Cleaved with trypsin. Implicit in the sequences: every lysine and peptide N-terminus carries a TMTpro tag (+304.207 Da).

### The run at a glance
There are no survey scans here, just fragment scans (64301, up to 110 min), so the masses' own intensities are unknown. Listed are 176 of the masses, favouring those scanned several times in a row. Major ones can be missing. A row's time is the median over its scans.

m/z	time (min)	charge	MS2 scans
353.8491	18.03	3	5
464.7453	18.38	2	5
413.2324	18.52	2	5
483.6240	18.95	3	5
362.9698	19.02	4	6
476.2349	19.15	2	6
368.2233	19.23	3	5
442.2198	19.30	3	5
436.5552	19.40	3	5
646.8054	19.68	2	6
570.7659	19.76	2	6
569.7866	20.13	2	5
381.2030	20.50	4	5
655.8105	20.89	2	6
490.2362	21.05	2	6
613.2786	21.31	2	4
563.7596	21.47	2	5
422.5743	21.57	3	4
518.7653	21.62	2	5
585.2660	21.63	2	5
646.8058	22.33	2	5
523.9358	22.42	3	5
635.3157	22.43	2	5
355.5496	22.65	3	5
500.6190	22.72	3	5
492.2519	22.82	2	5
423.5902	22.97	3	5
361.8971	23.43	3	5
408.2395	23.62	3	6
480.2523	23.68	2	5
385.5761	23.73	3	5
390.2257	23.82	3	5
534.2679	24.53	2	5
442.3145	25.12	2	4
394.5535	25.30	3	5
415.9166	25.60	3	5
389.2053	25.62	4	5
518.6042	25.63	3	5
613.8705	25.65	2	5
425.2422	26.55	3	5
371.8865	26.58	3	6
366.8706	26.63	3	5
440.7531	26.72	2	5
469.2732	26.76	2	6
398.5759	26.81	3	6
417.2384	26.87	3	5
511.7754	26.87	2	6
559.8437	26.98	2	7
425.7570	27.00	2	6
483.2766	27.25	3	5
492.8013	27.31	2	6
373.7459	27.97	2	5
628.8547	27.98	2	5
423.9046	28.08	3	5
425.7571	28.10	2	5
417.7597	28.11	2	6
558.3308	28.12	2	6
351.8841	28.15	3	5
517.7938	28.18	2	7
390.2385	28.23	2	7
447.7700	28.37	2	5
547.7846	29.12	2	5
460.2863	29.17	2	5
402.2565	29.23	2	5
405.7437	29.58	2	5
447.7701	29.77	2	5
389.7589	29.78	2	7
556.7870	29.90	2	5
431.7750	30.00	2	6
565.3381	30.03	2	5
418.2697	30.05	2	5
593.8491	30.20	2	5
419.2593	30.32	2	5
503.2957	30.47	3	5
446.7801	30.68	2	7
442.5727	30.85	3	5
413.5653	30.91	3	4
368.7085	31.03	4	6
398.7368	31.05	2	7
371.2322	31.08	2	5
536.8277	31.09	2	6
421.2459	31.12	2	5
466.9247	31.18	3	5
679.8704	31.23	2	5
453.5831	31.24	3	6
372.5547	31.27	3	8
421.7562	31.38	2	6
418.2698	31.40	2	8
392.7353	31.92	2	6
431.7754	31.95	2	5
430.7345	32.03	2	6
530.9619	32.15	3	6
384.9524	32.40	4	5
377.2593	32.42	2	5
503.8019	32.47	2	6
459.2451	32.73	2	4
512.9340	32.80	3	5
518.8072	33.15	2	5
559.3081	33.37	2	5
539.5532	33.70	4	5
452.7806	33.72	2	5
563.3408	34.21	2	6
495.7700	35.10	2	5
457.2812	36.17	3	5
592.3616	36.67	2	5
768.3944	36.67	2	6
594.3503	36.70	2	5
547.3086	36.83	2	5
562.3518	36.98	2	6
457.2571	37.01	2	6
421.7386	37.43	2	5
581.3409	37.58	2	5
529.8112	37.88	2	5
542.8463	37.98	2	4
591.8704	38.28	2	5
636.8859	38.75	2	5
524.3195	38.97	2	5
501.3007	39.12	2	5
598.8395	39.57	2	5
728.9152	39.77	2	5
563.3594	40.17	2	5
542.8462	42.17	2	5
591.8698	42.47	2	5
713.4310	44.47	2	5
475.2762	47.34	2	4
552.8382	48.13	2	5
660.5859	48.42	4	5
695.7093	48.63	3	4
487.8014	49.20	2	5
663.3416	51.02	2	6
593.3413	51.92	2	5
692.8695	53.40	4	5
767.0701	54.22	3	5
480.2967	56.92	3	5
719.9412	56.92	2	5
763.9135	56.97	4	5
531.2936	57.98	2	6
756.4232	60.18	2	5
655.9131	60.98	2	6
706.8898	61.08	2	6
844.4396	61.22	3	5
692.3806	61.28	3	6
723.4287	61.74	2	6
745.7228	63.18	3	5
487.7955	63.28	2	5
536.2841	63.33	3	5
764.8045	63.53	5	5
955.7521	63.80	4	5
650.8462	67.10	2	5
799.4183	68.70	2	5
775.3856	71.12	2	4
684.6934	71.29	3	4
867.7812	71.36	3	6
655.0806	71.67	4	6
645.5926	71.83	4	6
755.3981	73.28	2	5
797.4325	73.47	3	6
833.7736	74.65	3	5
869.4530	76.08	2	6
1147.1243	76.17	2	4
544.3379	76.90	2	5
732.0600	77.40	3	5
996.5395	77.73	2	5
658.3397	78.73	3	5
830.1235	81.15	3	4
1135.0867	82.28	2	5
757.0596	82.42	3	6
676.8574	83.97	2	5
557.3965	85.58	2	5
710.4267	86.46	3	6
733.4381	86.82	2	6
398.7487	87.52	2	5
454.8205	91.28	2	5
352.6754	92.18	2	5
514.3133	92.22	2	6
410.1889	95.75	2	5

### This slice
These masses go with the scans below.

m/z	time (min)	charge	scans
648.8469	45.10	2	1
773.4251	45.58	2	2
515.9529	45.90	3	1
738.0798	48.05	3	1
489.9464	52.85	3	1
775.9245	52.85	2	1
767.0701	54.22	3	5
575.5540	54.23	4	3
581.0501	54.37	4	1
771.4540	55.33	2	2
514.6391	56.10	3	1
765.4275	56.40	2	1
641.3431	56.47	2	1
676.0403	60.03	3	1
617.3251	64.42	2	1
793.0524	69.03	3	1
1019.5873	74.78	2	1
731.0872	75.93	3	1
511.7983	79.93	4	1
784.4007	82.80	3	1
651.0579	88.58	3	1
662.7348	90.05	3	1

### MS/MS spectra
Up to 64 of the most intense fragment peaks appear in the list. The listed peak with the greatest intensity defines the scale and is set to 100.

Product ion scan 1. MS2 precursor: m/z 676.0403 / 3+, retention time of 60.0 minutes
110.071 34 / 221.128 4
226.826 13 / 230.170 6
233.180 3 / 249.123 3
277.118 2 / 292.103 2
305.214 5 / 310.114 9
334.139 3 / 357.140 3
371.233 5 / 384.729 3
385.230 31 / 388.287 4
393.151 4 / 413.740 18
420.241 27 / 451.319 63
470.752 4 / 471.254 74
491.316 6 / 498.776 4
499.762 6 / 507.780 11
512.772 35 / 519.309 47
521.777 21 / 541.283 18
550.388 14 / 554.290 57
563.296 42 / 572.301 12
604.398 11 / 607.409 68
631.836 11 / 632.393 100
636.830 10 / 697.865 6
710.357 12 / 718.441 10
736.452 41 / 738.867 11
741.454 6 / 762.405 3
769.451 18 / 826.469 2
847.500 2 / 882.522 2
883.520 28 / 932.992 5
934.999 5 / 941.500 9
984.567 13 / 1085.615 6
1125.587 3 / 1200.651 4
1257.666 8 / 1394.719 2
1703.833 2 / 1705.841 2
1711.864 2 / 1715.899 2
Marked peaks:
y1+ +K 451.319
y2+ +V 550.388
y3+ +G 607.409
y4+ +E 736.452
y5+ +F 883.520
y6+ +T 984.567
y7+ +T 1085.615
y8+ +D 1200.651
y9+ +G 1257.666
y10+ +H 1394.719
y10++ 697.865
b1+ +D 420.241
b2+ +V 519.309
b3+ +I 632.393
b4+ +H 769.451
b4++ 385.230
b5+ +G 826.469
b5++ 413.740
b6+ +D 941.500
b6++ 471.254
b7++ +T 521.777
b8++ +T 572.301
b10++ +FE 710.357
b11++ +G 738.867
y4-H2O+ 718.441
b7-H2O++ 512.772
b8-H2O+ 1125.587
b8-H2O++ 563.296
b9-H2O++ 636.830
a2+ 491.316
a3+ 604.398
a4+ 741.454
int TF-CO 221.128
int TF 249.123
int FE 277.118
int HGD 310.114
int FEG 334.139
imm. H 110.071
intact tag 305.214
Top candidate: DVIHGDTTFEGVK
Conf.: 0.99

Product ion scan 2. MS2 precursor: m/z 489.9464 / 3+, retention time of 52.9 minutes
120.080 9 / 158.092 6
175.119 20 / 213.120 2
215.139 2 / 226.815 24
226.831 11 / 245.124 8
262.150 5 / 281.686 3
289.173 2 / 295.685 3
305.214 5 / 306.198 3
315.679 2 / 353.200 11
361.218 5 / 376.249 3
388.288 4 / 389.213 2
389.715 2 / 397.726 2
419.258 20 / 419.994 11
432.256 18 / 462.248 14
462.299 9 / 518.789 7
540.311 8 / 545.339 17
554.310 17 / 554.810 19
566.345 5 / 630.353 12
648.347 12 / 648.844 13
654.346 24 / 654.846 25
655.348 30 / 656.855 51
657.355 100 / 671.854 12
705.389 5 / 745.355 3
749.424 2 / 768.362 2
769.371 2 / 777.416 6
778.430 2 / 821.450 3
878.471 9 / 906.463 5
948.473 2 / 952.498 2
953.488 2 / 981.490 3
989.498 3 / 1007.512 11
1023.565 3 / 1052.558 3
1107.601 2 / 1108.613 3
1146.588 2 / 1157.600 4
Marked peaks:
y1+ +R 175.119
y2+ +S 262.150
y3+ +V 361.218
y4+ +A 432.256
y5+ +L 545.339
y7+ +FE 821.450
y8+ +G 878.471
y9+ +E 1007.512
b2++ +RE 295.685
b4++ +GF 397.726
b5++ +E 462.248
b6++ +L 518.789
b7+ +A 1107.601
b7++ 554.310
y1-NH3+ 158.092
y2-NH3+ 245.124
y6-NH3+ 657.355
y9-H2O+ 989.498
b3-NH3+ 630.353
b3-NH3++ 315.679
b4-NH3+ 777.416
b4-NH3++ 389.213
b5-NH3+ 906.463
imm. F 120.080
intact tag 305.214
b7++ 13C 554.810
b7+ 13C 1108.613
Top candidate: REGFELAVSR
Conf.: 0.99

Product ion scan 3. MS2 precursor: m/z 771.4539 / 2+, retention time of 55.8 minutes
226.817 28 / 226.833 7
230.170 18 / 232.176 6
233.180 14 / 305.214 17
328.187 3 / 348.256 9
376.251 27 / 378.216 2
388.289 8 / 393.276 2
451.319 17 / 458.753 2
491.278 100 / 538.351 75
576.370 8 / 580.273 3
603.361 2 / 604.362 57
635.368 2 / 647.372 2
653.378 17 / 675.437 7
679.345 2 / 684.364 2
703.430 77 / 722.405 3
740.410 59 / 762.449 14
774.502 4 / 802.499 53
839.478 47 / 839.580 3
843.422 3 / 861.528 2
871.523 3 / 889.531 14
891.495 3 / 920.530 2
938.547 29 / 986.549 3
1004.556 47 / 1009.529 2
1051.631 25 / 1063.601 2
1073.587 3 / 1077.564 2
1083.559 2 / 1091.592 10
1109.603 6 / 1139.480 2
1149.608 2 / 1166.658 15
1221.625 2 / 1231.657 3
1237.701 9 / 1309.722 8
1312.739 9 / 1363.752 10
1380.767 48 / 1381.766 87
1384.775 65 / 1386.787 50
Marked peaks:
y1+ +K 451.319
y2+ +S 538.351
y3+ +D 653.378
y4+ +S 740.410
y5+ +V 839.478
y6+ +V 938.547
y7+ +I 1051.631
y8+ +D 1166.658
b1+ +A 376.251
b2+ +D 491.278
b3+ +I 604.362
b4+ +V 703.430
b5+ +V 802.499
b6+ +S 889.531
b7+ +D 1004.556
b8+ +S 1091.592
y3-H2O+ 635.368
y4-H2O+ 722.405
y6-H2O+ 920.530
b6-H2O+ 871.523
b7-H2O+ 986.549
b8-H2O+ 1073.587
a1+ 348.256
a3+ 576.370
a4+ 675.437
a5+ 774.502
a8+ 1063.601
precursor-H2O++ 762.449
int DIV 328.187
intact tag 305.214
Top candidate: ADIVVSDSK
Conf.: 0.99

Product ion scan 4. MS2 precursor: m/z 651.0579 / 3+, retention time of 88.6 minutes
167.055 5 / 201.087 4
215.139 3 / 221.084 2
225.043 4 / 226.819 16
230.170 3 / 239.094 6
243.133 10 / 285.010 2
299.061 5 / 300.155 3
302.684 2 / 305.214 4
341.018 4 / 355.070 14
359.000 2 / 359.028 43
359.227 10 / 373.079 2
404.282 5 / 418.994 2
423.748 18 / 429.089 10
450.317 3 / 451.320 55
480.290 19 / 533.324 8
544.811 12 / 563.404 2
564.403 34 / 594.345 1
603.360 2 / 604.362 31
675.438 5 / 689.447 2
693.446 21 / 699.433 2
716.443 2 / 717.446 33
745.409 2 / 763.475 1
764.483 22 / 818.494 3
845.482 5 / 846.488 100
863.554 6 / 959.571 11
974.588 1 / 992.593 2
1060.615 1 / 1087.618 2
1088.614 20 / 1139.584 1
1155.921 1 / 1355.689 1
Marked peaks:
y1+ +K 451.320
y2+ +L 564.403
y3+ +E 693.446
y4+ +A 764.483
y5+ +V 863.554
y6+ +E 992.593
b1+ +V 404.282
b2+ +E 533.324
b3+ +A 604.362
b4+ +L 717.446
b5+ +E 846.488
b6+ +I 959.571
b7+ +E 1088.614
y3-H2O+ 675.438
y6-H2O+ 974.588
b4-H2O+ 699.433
a4+ 689.447
a5+ 818.494
a7+ 1060.615
int EA 201.087
int LE-CO 215.139
int LE 243.133
int EVA 300.155
intact tag 305.214
Top candidate: VEALEIEVAELK
Conf.: 0.99

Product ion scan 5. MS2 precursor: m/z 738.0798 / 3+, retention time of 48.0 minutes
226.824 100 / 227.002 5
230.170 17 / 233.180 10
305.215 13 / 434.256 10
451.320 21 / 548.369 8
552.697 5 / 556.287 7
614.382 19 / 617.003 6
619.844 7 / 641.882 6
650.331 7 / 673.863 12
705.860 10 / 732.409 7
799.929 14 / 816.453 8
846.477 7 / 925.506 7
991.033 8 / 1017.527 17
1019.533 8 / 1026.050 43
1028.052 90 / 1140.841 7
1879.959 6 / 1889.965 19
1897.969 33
Marked peaks:
y1+ +K 451.320
y2+ +Y 614.382
y4+ +SD 816.453
y6+ +SN 1017.527
y9++ +EKL 846.477
b1+ +E 434.256
b3+ +SE 650.331
b6++ +KLS 641.882
b9++ +NSD 799.929
precursor-NH3+++ 732.409
intact tag 305.215
Top candidate: ESEKLSNSDYK
Conf.: 0.99

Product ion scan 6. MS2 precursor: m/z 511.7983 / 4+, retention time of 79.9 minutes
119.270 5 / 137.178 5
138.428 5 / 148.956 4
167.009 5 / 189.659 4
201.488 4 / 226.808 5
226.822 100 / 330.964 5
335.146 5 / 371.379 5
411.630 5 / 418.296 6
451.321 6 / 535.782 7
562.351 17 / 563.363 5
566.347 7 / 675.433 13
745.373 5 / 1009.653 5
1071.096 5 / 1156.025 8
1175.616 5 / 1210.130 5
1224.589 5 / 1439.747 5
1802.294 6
Marked peaks:
y1+ +K 451.321
y2+ +D 566.347
y6++ 535.782
b1+ +I 418.296
b3+ +SG 562.351
b4+ +L 675.433
Top candidate: ISGLVTVHFGYDK
Conf.: 0.99

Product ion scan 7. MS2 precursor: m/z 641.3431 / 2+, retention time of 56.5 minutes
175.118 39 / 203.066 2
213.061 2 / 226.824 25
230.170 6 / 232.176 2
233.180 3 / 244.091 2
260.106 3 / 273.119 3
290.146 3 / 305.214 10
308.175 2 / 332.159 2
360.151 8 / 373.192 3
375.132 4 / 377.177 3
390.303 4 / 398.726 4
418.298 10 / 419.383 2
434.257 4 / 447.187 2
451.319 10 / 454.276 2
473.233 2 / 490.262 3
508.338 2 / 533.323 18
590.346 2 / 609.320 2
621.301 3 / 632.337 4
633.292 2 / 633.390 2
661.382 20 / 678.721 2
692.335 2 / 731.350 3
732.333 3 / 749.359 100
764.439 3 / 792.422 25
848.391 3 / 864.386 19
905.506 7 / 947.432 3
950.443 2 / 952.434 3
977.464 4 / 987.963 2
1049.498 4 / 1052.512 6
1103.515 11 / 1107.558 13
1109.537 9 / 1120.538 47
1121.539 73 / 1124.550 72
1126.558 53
Marked peaks:
y1+ +R 175.118
y2+ +D 290.146
y3+ +S 377.177
y4+ +I 490.262
y5+ +M 621.301
y6+ +A 692.335
y7+ +G 749.359
y8+ +N[Deamidated] 864.386
b1+ +L 418.298
b2+ +N[Deamidated] 533.323
b3+ +G 590.346
b4+ +A 661.382
b5+ +M 792.422
b6+ +I 905.506
b8+ +SD 1107.558
y2-NH3+ 273.119
y3-NH3+ 360.151
y4-NH3+ 473.233
y7-H2O+ 731.350
y7-NH3+ 732.333
a1+ 390.303
a4+ 633.390
precursor-H2O++ 632.337
int SD 203.066
int N[Deamidated]GA 244.091
int GAM 260.106
int GAMI 373.192
int N[Deamidated]GAM 375.132
int MISD 447.187
intact tag 305.214
Top candidate: LN[Deamidated]GAMISDR
Conf.: 0.99

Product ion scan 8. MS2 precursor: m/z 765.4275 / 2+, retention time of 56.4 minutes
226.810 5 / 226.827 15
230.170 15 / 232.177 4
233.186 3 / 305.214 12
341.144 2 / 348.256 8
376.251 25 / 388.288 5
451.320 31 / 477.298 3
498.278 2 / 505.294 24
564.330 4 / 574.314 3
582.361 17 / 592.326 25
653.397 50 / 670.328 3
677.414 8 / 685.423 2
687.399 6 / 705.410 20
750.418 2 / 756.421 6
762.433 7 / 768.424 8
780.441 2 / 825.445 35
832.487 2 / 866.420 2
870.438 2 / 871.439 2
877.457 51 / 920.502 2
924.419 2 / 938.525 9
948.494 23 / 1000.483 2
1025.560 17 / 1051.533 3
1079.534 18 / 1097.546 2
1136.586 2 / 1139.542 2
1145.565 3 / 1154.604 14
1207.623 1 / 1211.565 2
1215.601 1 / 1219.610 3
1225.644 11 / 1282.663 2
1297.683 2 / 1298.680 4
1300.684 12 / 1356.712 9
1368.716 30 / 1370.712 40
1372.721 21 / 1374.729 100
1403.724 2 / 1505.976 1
Marked peaks:
y1+ +K 451.320
y2+ +M 582.361
y3+ +A 653.397
y4+ +D 768.424
y5+ +G 825.445
y6+ +I 938.525
y7+ +S 1025.560
y8+ +E 1154.604
b1+ +A 376.251
b2+ +E 505.294
b3+ +S 592.326
b4+ +I 705.410
b5+ +G 762.433
b6+ +D 877.457
b7+ +A 948.494
b8+ +M 1079.534
y4-H2O+ 750.418
y8-H2O+ 1136.586
b3-H2O+ 574.314
b4-H2O+ 687.399
a1+ 348.256
a2+ 477.298
a3+ 564.330
a4+ 677.414
a7+ 920.502
a8+ 1051.533
precursor-H2O++ 756.421
intact tag 305.214
Top candidate: AESIGDAMK
Conf.: 0.99

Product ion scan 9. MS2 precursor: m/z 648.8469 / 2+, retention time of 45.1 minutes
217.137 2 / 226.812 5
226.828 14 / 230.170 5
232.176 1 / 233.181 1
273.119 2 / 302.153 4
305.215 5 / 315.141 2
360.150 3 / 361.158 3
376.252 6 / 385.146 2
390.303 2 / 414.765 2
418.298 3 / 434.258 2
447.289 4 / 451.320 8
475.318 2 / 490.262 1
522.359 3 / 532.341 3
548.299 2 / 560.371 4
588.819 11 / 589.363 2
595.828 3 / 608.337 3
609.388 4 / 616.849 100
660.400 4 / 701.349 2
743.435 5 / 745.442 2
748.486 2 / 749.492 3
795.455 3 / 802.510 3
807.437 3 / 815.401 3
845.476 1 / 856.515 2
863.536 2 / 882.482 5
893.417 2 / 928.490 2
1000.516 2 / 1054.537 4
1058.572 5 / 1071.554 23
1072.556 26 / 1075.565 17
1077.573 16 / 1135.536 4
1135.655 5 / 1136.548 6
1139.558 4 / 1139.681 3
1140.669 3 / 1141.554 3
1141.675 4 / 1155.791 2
Compared with scan 7, the neutral mass is about 15.01 Da heavier. Recurring here: that scan's b1+ and y4+. Shifted by that mass: scan 7's b5+ to 807.437.
Marked peaks:
y4+ 490.262
b1+ +L 418.298
b2+ +N 532.341
b3+ +G 589.363
b4+ +A 660.400
b5+ +M[Oxidation] 807.437
y2-NH3+ 273.119
y3-NH3+ 360.150
y8-CH4SO+ 815.401
b5-CH4SO+ 743.435
b6-CH4SO+ 856.515
a1+ 390.303
precursor-CH4SO++ 616.849
intact tag 305.215
Top candidate: LNGAM[Oxidation]ISDR
Conf.: 0.90

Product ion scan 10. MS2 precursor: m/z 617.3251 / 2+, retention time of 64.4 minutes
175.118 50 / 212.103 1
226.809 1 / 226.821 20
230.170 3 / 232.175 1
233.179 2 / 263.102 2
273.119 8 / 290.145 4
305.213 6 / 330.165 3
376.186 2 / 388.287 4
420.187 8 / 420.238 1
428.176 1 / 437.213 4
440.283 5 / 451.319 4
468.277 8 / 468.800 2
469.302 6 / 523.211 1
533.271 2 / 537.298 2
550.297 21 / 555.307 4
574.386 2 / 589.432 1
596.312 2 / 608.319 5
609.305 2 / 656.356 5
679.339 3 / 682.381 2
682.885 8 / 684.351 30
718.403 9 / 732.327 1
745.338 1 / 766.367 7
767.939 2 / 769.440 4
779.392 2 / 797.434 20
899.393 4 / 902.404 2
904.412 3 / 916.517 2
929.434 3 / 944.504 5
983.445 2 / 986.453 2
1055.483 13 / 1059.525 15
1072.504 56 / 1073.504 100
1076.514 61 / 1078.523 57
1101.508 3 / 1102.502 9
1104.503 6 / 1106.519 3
Marked peaks:
y1+ +R 175.118
y2+ +D 290.145
y3+ +F 437.213
y4+ +L 550.297
y5+ +E 679.339
y6+ +S 766.367
b1+ +Y 468.277
b2+ +S 555.307
b3+ +E 684.351
b4+ +L 797.434
b5+ +F 944.504
b6+ +D 1059.525
y2-NH3+ 273.119
y3-NH3+ 420.187
y4-NH3+ 533.271
b2-H2O+ 537.298
a1+ 440.283
a3+ 656.356
a4+ 769.440
precursor-H2O++ 608.319
int SEL 330.165
int LFD 376.186
intact tag 305.213
Top candidate: YSELFDR
Conf.: 0.99

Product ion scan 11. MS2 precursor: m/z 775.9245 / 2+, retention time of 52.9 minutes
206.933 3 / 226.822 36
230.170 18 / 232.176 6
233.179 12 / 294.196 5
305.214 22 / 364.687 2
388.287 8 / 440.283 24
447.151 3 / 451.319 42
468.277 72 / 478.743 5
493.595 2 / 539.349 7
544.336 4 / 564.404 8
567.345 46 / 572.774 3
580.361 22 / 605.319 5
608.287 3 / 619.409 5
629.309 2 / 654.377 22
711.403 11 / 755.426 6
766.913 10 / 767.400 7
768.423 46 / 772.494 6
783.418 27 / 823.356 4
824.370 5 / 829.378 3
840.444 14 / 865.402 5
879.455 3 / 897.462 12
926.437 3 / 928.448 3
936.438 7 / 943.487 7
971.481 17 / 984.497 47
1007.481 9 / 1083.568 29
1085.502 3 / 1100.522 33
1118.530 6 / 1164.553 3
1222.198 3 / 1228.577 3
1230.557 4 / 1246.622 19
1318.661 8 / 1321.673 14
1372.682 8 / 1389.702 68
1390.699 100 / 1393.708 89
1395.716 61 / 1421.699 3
Marked peaks:
y1+ +K 451.319
y2+ +E 580.361
y3+ +M 711.403
y4+ +G 768.423
y5+ +E 897.462
y6+ +S 984.497
y7+ +V 1083.568
b1+ +Y 468.277
b2+ +V 567.345
b3+ +S 654.377
b4+ +E 783.418
b5+ +G 840.444
b6+ +M 971.481
b7+ +E 1100.522
y5-H2O+ 879.455
a1+ 440.283
a2+ 539.349
a4+ 755.426
a6+ 943.487
precursor-H2O++ 766.913
int EGME 447.151
intact tag 305.214
Top candidate: YVSEGMEK
Conf.: 0.99

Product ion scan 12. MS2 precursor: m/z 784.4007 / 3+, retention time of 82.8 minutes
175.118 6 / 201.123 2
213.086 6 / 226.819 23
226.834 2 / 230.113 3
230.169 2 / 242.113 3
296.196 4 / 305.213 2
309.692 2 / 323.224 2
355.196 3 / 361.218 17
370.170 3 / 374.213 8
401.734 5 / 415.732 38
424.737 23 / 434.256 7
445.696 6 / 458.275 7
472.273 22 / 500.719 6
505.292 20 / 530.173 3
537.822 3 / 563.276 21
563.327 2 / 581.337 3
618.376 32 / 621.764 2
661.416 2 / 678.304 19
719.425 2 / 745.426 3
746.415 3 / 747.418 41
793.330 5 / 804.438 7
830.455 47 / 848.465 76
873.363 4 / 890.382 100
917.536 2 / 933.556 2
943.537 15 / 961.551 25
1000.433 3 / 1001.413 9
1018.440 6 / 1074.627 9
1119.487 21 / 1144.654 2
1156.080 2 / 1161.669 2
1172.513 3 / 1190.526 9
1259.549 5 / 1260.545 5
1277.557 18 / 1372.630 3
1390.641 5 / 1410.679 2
Marked peaks:
y1+ +R 175.118
y3+ +SV 361.218
y5+ +SD 563.276
y6+ +D 678.304
y7+ +D 793.330
y8+ +P 890.382
y8++ 445.696
y9+ +Q 1018.440
y10+ +T 1119.487
y11+ +A 1190.526
y12+ +S 1277.557
y13+ +L 1390.641
b1+ +E 434.256
b2+ +A 505.292
b3+ +L 618.376
b4+ +E 747.418
b5+ +T 848.465
b6+ +I 961.551
b7+ +L 1074.627
b8+ +S 1161.669
y4-NH3++ 230.113
y8-NH3+ 873.363
y9-H2O+ 1000.433
y9-NH3+ 1001.413
y9-H2O++ 500.719
y11-H2O+ 1172.513
y12-H2O+ 1259.549
y13-H2O+ 1372.630
b5-H2O+ 830.455
b6-H2O+ 943.537
a4+ 719.425
a6+ 933.556
int LS 201.123
int PD 213.086
int PDDSD 530.173
intact tag 305.213
y12-H2O+ 13C 1260.545
Top candidate: EALETILSATQPDDSDSVR
Conf.: 0.99

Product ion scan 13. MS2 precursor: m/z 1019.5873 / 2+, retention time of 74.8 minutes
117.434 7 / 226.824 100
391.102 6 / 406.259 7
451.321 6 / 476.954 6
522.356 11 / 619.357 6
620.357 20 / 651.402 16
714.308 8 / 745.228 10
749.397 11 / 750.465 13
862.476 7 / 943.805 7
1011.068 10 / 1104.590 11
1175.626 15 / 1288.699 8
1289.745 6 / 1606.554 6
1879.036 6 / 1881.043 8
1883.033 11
Marked peaks:
y1+ +K 451.321
y2+ +A 522.356
y3+ +E 651.402
y4+ +V 750.465
b1+ +T 406.259
b3+ +VD 620.357
b4+ +E 749.397
b5+ +L 862.476
b7+ +NQ 1104.590
b8+ +A 1175.626
b9+ +L 1288.699
precursor-NH3++ 1011.068
Top candidate: TVDELNQALVEAK
Conf.: 0.99

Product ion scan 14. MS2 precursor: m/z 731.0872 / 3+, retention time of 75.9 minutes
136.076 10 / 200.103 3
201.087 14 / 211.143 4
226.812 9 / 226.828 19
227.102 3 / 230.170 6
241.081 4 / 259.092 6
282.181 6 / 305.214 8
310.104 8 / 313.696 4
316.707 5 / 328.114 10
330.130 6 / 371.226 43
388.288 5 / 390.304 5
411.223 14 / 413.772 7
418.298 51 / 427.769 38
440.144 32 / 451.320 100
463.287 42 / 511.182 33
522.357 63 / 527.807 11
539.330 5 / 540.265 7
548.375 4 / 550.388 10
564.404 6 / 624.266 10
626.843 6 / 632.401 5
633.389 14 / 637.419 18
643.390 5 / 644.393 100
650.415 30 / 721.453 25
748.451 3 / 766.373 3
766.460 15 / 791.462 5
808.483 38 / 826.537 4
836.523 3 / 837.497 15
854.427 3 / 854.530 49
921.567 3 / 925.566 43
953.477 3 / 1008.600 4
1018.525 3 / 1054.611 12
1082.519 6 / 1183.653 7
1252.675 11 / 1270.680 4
Marked peaks:
y1+ +K 451.320
y2+ +A 522.357
y3+ +Q 650.415
y4+ +A 721.453
y5+ +S 808.483
y6+ +L 921.567
y7+ +S 1008.600
b1+ +L 418.298
b3+ +PE 644.393
b5+ +PL 854.530
b6+ +A 925.566
b7+ +E 1054.611
b8+ +E 1183.653
b9+ +S 1270.680
y3-H2O+ 632.401
y3-NH3+ 633.389
y5-NH3+ 791.462
b5-H2O+ 836.523
b9-H2O+ 1252.675
a1+ 390.304
a5+ 826.537
int AQ 200.103
int AE 201.087
int PL 211.143
int PE 227.102
int EE-H2O 241.081
int EE 259.092
int PLA 282.181
int AEE 330.130
int EPLA 411.223
int PLAEE 540.265
intact tag 305.214
Top candidate: LPEPLAEESLSAQAK
Conf.: 0.99

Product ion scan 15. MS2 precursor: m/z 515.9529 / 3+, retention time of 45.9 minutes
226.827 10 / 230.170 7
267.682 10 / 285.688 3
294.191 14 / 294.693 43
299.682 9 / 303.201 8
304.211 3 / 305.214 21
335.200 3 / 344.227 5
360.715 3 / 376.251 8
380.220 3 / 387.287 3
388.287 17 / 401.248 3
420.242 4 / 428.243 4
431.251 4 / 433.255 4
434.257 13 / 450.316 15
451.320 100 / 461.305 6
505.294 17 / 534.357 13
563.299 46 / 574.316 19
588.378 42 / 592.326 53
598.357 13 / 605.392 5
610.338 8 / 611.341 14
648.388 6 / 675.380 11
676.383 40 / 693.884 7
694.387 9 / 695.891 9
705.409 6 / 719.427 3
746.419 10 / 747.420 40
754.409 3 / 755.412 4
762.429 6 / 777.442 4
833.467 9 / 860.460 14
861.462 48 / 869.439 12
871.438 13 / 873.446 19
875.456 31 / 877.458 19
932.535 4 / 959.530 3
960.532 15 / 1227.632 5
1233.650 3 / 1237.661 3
Against scan 8, the neutral mass is about 16.00 Da heavier. Shared peaks include that scan's b1+, b2+, b3+, b4+, b5+, b6+ and y1+. Shifted by that mass: scan 8's y2+ to 598.357.
Marked peaks:
y1+ +K 451.320
y2+ +M[Oxidation] 598.357
y2++ 299.682
y3++ +A 335.200
b1+ +A 376.251
b2+ +E 505.294
b3+ +S 592.326
b4+ +I 705.409
b5+ +G 762.429
b6+ +D 877.458
y2-CH4SO+ 534.357
y2-CH4SO++ 267.682
y3-CH4SO+ 605.392
y3-CH4SO++ 303.201
y5-CH4SO+ 777.442
b3-H2O+ 574.316
intact tag 305.214
Top candidate: AESIGDAM[Oxidation]K
Conf.: 0.99
Probably co-isolated: EEIANVHK (3+, m/z 516.64): b2+ 563.299, y2+ 588.378, b3+ 676.383, b4+ 747.420, b5+ 861.462, b6+ 960.532

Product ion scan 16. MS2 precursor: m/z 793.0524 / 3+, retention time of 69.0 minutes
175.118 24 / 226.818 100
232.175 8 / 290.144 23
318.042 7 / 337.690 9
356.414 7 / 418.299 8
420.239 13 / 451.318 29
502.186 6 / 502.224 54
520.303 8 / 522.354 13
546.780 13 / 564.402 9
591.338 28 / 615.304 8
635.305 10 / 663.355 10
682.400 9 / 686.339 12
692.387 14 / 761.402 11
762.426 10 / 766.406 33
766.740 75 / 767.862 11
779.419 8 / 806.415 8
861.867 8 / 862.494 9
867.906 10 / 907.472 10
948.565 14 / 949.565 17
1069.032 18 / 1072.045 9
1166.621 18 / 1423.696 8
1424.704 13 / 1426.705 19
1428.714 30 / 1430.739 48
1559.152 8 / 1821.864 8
Marked peaks:
y1+ +R 175.118
y2+ +D 290.144
y4+ +PD 502.224
y5+ +I 615.304
y6+ +A 686.339
b3+ +SAG 520.303
b4+ +A 591.338
b5+ +T 692.387
b6+ +S 779.419
b7+ +Q 907.472
b6-H2O+ 761.402
Top candidate: SAGATSQQGASFFM[Oxidation]AIPDDR
Conf.: 0.99

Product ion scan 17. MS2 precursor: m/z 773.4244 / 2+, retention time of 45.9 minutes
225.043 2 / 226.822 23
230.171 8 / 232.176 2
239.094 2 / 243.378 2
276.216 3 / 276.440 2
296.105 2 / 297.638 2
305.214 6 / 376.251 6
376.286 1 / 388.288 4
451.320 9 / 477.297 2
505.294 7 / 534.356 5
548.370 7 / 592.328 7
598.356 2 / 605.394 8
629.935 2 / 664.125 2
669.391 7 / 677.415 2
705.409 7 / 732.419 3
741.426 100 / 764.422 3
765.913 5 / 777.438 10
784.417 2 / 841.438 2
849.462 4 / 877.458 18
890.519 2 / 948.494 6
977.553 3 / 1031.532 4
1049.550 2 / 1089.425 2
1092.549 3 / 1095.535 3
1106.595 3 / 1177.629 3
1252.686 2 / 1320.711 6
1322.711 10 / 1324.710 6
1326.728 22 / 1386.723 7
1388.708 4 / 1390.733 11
Same neutral mass as scan 15, at another charge and at about the same time. Recurring here: that scan's b1+, b2+, b3+, b4+, b6+, y1+ and y2+.
Marked peaks:
y1+ +K 451.320
y2+ +M[Oxidation] 598.356
y3+ +A 669.391
y4+ +D 784.417
y5+ +G 841.438
b1+ +A 376.251
b2+ +E 505.294
b3+ +S 592.328
b4+ +I 705.409
b6+ +GD 877.458
b7+ +A 948.494
b8+ +M[Oxidation] 1095.535
y2-CH4SO+ 534.356
y3-CH4SO+ 605.394
y5-CH4SO+ 777.438
y7-CH4SO+ 977.553
y8-CH4SO+ 1106.595
b8-CH4SO+ 1031.532
a2+ 477.297
a4+ 677.415
a6+ 849.462
precursor-CH4SO++ 741.426
precursor-H2O++ 764.422
intact tag 305.214
Top candidate: AESIGDAM[Oxidation]K
Conf.: 0.99

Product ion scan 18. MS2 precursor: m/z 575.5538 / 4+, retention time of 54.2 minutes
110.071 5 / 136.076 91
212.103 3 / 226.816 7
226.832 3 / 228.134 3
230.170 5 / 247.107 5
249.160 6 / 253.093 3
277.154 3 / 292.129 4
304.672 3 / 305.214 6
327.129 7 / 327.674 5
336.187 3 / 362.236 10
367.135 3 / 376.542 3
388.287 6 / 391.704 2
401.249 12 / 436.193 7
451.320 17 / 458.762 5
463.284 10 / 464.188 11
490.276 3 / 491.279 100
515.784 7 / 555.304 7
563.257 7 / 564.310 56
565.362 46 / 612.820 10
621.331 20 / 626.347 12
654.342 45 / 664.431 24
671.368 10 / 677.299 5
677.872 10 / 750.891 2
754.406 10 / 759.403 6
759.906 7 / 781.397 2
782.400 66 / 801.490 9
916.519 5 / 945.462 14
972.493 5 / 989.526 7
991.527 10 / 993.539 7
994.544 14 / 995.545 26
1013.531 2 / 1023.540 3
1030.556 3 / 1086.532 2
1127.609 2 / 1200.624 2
Marked peaks:
y1+ +K 451.320
y2+ +N 565.362
y3+ +V 664.431
y4+ +H 801.490
y4++ 401.249
y5+ +D 916.519
y5++ 458.762
y6+ +N 1030.556
y6++ 515.784
y7+ +P 1127.609
y7++ 564.310
y7+++ 376.542
y8++ +N 621.331
y9++ +L 677.872
y10++ +Y 759.403
b1+ +G 362.236
b2+ +E 491.279
b3+ +Y 654.342
b4+ +Q 782.400
b5+ +Y 945.462
y6-NH3+ 1013.531
y7-H2O++ 555.304
y8-NH3++ 612.820
y10-NH3++ 750.891
a2+ 463.284
a3+ 626.347
a4+ 754.406
int NP 212.103
int LN 228.134
int YL-CO 249.160
int DH 253.093
int YL 277.154
int YQ 292.129
int PND 327.129
int NDH 367.135
int PNDH 464.188
int PNDHV 563.257
int PNDHVN 677.299
imm. H 110.071
imm. Y 136.076
intact tag 305.214
y10++ 13C 759.906
Top candidate: GEYQYLNPNDHVNK
Conf.: 0.99

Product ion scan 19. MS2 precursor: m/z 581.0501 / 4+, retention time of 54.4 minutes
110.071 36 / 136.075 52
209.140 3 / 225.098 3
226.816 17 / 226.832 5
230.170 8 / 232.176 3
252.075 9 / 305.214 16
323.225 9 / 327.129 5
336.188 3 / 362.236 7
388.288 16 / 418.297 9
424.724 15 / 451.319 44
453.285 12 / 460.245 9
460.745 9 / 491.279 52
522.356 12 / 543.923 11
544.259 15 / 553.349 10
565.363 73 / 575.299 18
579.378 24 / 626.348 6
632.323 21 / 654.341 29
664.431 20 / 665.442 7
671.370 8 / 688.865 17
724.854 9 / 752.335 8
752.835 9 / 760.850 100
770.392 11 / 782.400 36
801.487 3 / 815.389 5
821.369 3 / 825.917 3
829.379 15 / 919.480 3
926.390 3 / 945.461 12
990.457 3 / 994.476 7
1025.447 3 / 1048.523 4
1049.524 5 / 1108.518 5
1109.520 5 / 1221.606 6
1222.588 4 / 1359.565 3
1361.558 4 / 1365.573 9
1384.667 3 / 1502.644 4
Against scan 18, the neutral mass is about 21.99 Da heavier. The peaks in common include that scan's b2+, b3+, b4+, b5+, y1+, y2+, y3+ and y4+. Moved by the same mass, divided by the ion's charge: that scan's y7++ to 575.299, y8++ to 632.323, y9++ to 688.865, y10++ to 770.392.
Marked peaks:
y1+ +K 451.319
y2+ +N 565.363
y3+ +V 664.431
y4+ +H 801.487
y7++ +PND[Cation:Na] 575.299
y8++ +N 632.323
y9++ +L 688.865
y10++ +Y 770.392
b1+ +G 362.236
b2+ +E 491.279
b3+ +Y 654.341
b4+ +Q 782.400
b5+ +Y 945.461
b11++ 829.379
y5-H2O++ 460.745
y11-NH3++ 825.917
a3+ 626.348
imm. H 110.071
imm. Y 136.075
intact tag 305.214
Top candidate: GEYQYLNPNDHVNK with a sodium ion in place of a proton (+21.982 Da); the site is not settled
Conf.: 0.90

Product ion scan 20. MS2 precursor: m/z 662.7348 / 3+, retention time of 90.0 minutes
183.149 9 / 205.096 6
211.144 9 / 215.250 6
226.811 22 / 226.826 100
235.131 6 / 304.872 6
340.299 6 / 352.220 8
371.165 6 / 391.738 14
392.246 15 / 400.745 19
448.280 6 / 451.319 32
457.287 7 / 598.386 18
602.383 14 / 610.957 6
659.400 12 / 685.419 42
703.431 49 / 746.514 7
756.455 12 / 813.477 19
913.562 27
Marked peaks:
y1+ +K 451.319
y2+ +F 598.386
y3+ +S 685.419
y4+ +A 756.455
y5+ +G 813.477
b1+ +S 392.246
b3+ +PL 602.383
b4+ +T 703.431
b6+ +PI 913.562
int PL-CO 183.149
int FG 205.096
int PL 211.144
Top candidate: SPLTPIIFGASFK
Conf.: 0.99

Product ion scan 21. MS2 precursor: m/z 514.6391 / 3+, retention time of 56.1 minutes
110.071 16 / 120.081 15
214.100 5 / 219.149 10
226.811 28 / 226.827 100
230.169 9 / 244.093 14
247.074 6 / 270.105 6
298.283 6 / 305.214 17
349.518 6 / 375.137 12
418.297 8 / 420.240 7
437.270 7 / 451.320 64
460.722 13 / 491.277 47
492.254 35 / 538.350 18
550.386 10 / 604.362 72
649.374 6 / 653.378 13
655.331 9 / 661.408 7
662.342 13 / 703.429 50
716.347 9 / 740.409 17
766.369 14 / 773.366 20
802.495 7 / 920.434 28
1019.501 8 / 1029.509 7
The same neutral mass as scan 3, at another charge and at about the same time. The peaks in common include that scan's b2+, b3+, b4+, b5+, y1+, y2+, y3+ and y4+.
Marked peaks:
y1+ +K 451.320
y2+ +S 538.350
y3+ +D 653.378
y4+ +S 740.409
y5++ +V 420.240
b2+ +AD 491.277
b3+ +I 604.362
b4+ +V 703.429
b5+ +V 802.495
intact tag 305.214
Top candidate: ADIVVSDSK
Conf.: 0.99

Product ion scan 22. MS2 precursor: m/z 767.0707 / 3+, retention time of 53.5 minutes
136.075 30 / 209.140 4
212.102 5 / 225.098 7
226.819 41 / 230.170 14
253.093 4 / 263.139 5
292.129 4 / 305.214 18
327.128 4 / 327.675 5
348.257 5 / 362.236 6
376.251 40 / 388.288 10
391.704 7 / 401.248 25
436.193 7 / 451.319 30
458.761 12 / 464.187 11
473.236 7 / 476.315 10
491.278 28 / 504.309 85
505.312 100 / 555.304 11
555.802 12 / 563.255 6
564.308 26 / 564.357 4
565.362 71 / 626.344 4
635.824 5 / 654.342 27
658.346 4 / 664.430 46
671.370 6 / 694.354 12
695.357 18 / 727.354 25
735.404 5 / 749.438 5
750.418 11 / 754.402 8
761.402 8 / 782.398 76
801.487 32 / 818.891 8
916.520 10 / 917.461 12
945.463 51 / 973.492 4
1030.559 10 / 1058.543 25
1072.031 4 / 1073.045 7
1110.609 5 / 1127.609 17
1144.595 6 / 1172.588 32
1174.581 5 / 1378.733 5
Same neutral mass as scan 18, in a different charge state. Recurring here: scan 18's y3+, y4+, y4++, y5+, y5++, y6+, y7+ and y7++.
Marked peaks:
y1+ +K 451.319
y2+ +N 565.362
y3+ +V 664.430
y4+ +H 801.487
y4++ 401.248
y5+ +D 916.520
y5++ 458.761
y6+ +N 1030.559
y7+ +P 1127.609
y7++ 564.308
b1+ +G 362.236
b2+ +E 491.278
b3+ +Y 654.342
b4+ +Q 782.398
b5+ +Y 945.463
b6+ +L 1058.543
b7+ +N 1172.588
y7-H2O++ 555.304
y7-NH3++ 555.802
a3+ 626.344
a4+ 754.402
a5+ 917.461
a7+ 1144.595
int NP 212.102
int DH-CO 225.098
int DH 253.093
int YQ 292.129
int PND 327.128
int PNDH 464.187
int PNDHV 563.255
imm. Y 136.075
intact tag 305.214
Top candidate: GEYQYLNPNDHVNK
Conf.: 0.99

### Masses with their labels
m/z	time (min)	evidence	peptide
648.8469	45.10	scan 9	LNGAM[Oxidation]ISDR
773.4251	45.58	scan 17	AESIGDAM[Oxidation]K
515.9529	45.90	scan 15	AESIGDAM[Oxidation]K
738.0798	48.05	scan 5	ESEKLSNSDYK
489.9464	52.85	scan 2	REGFELAVSR
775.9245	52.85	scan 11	YVSEGMEK
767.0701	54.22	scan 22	GEYQYLNPNDHVNK
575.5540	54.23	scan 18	GEYQYLNPNDHVNK
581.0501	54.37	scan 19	GEYQYLNPNDHVNK with a sodium ion in place of a proton (+21.982 Da); the site is not settled
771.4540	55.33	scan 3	ADIVVSDSK
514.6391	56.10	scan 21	ADIVVSDSK
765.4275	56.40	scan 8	AESIGDAMK
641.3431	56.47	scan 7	LN[Deamidated]GAMISDR
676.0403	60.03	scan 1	DVIHGDTTFEGVK
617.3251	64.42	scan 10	YSELFDR
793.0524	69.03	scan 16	SAGATSQQGASFFM[Oxidation]AIPDDR
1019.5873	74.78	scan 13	TVDELNQALVEAK
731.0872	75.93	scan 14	LPEPLAEESLSAQAK
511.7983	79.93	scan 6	ISGLVTVHFGYDK
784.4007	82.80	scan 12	EALETILSATQPDDSDSVR
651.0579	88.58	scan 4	VEALEIEVAELK
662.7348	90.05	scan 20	SPLTPIIFGASFK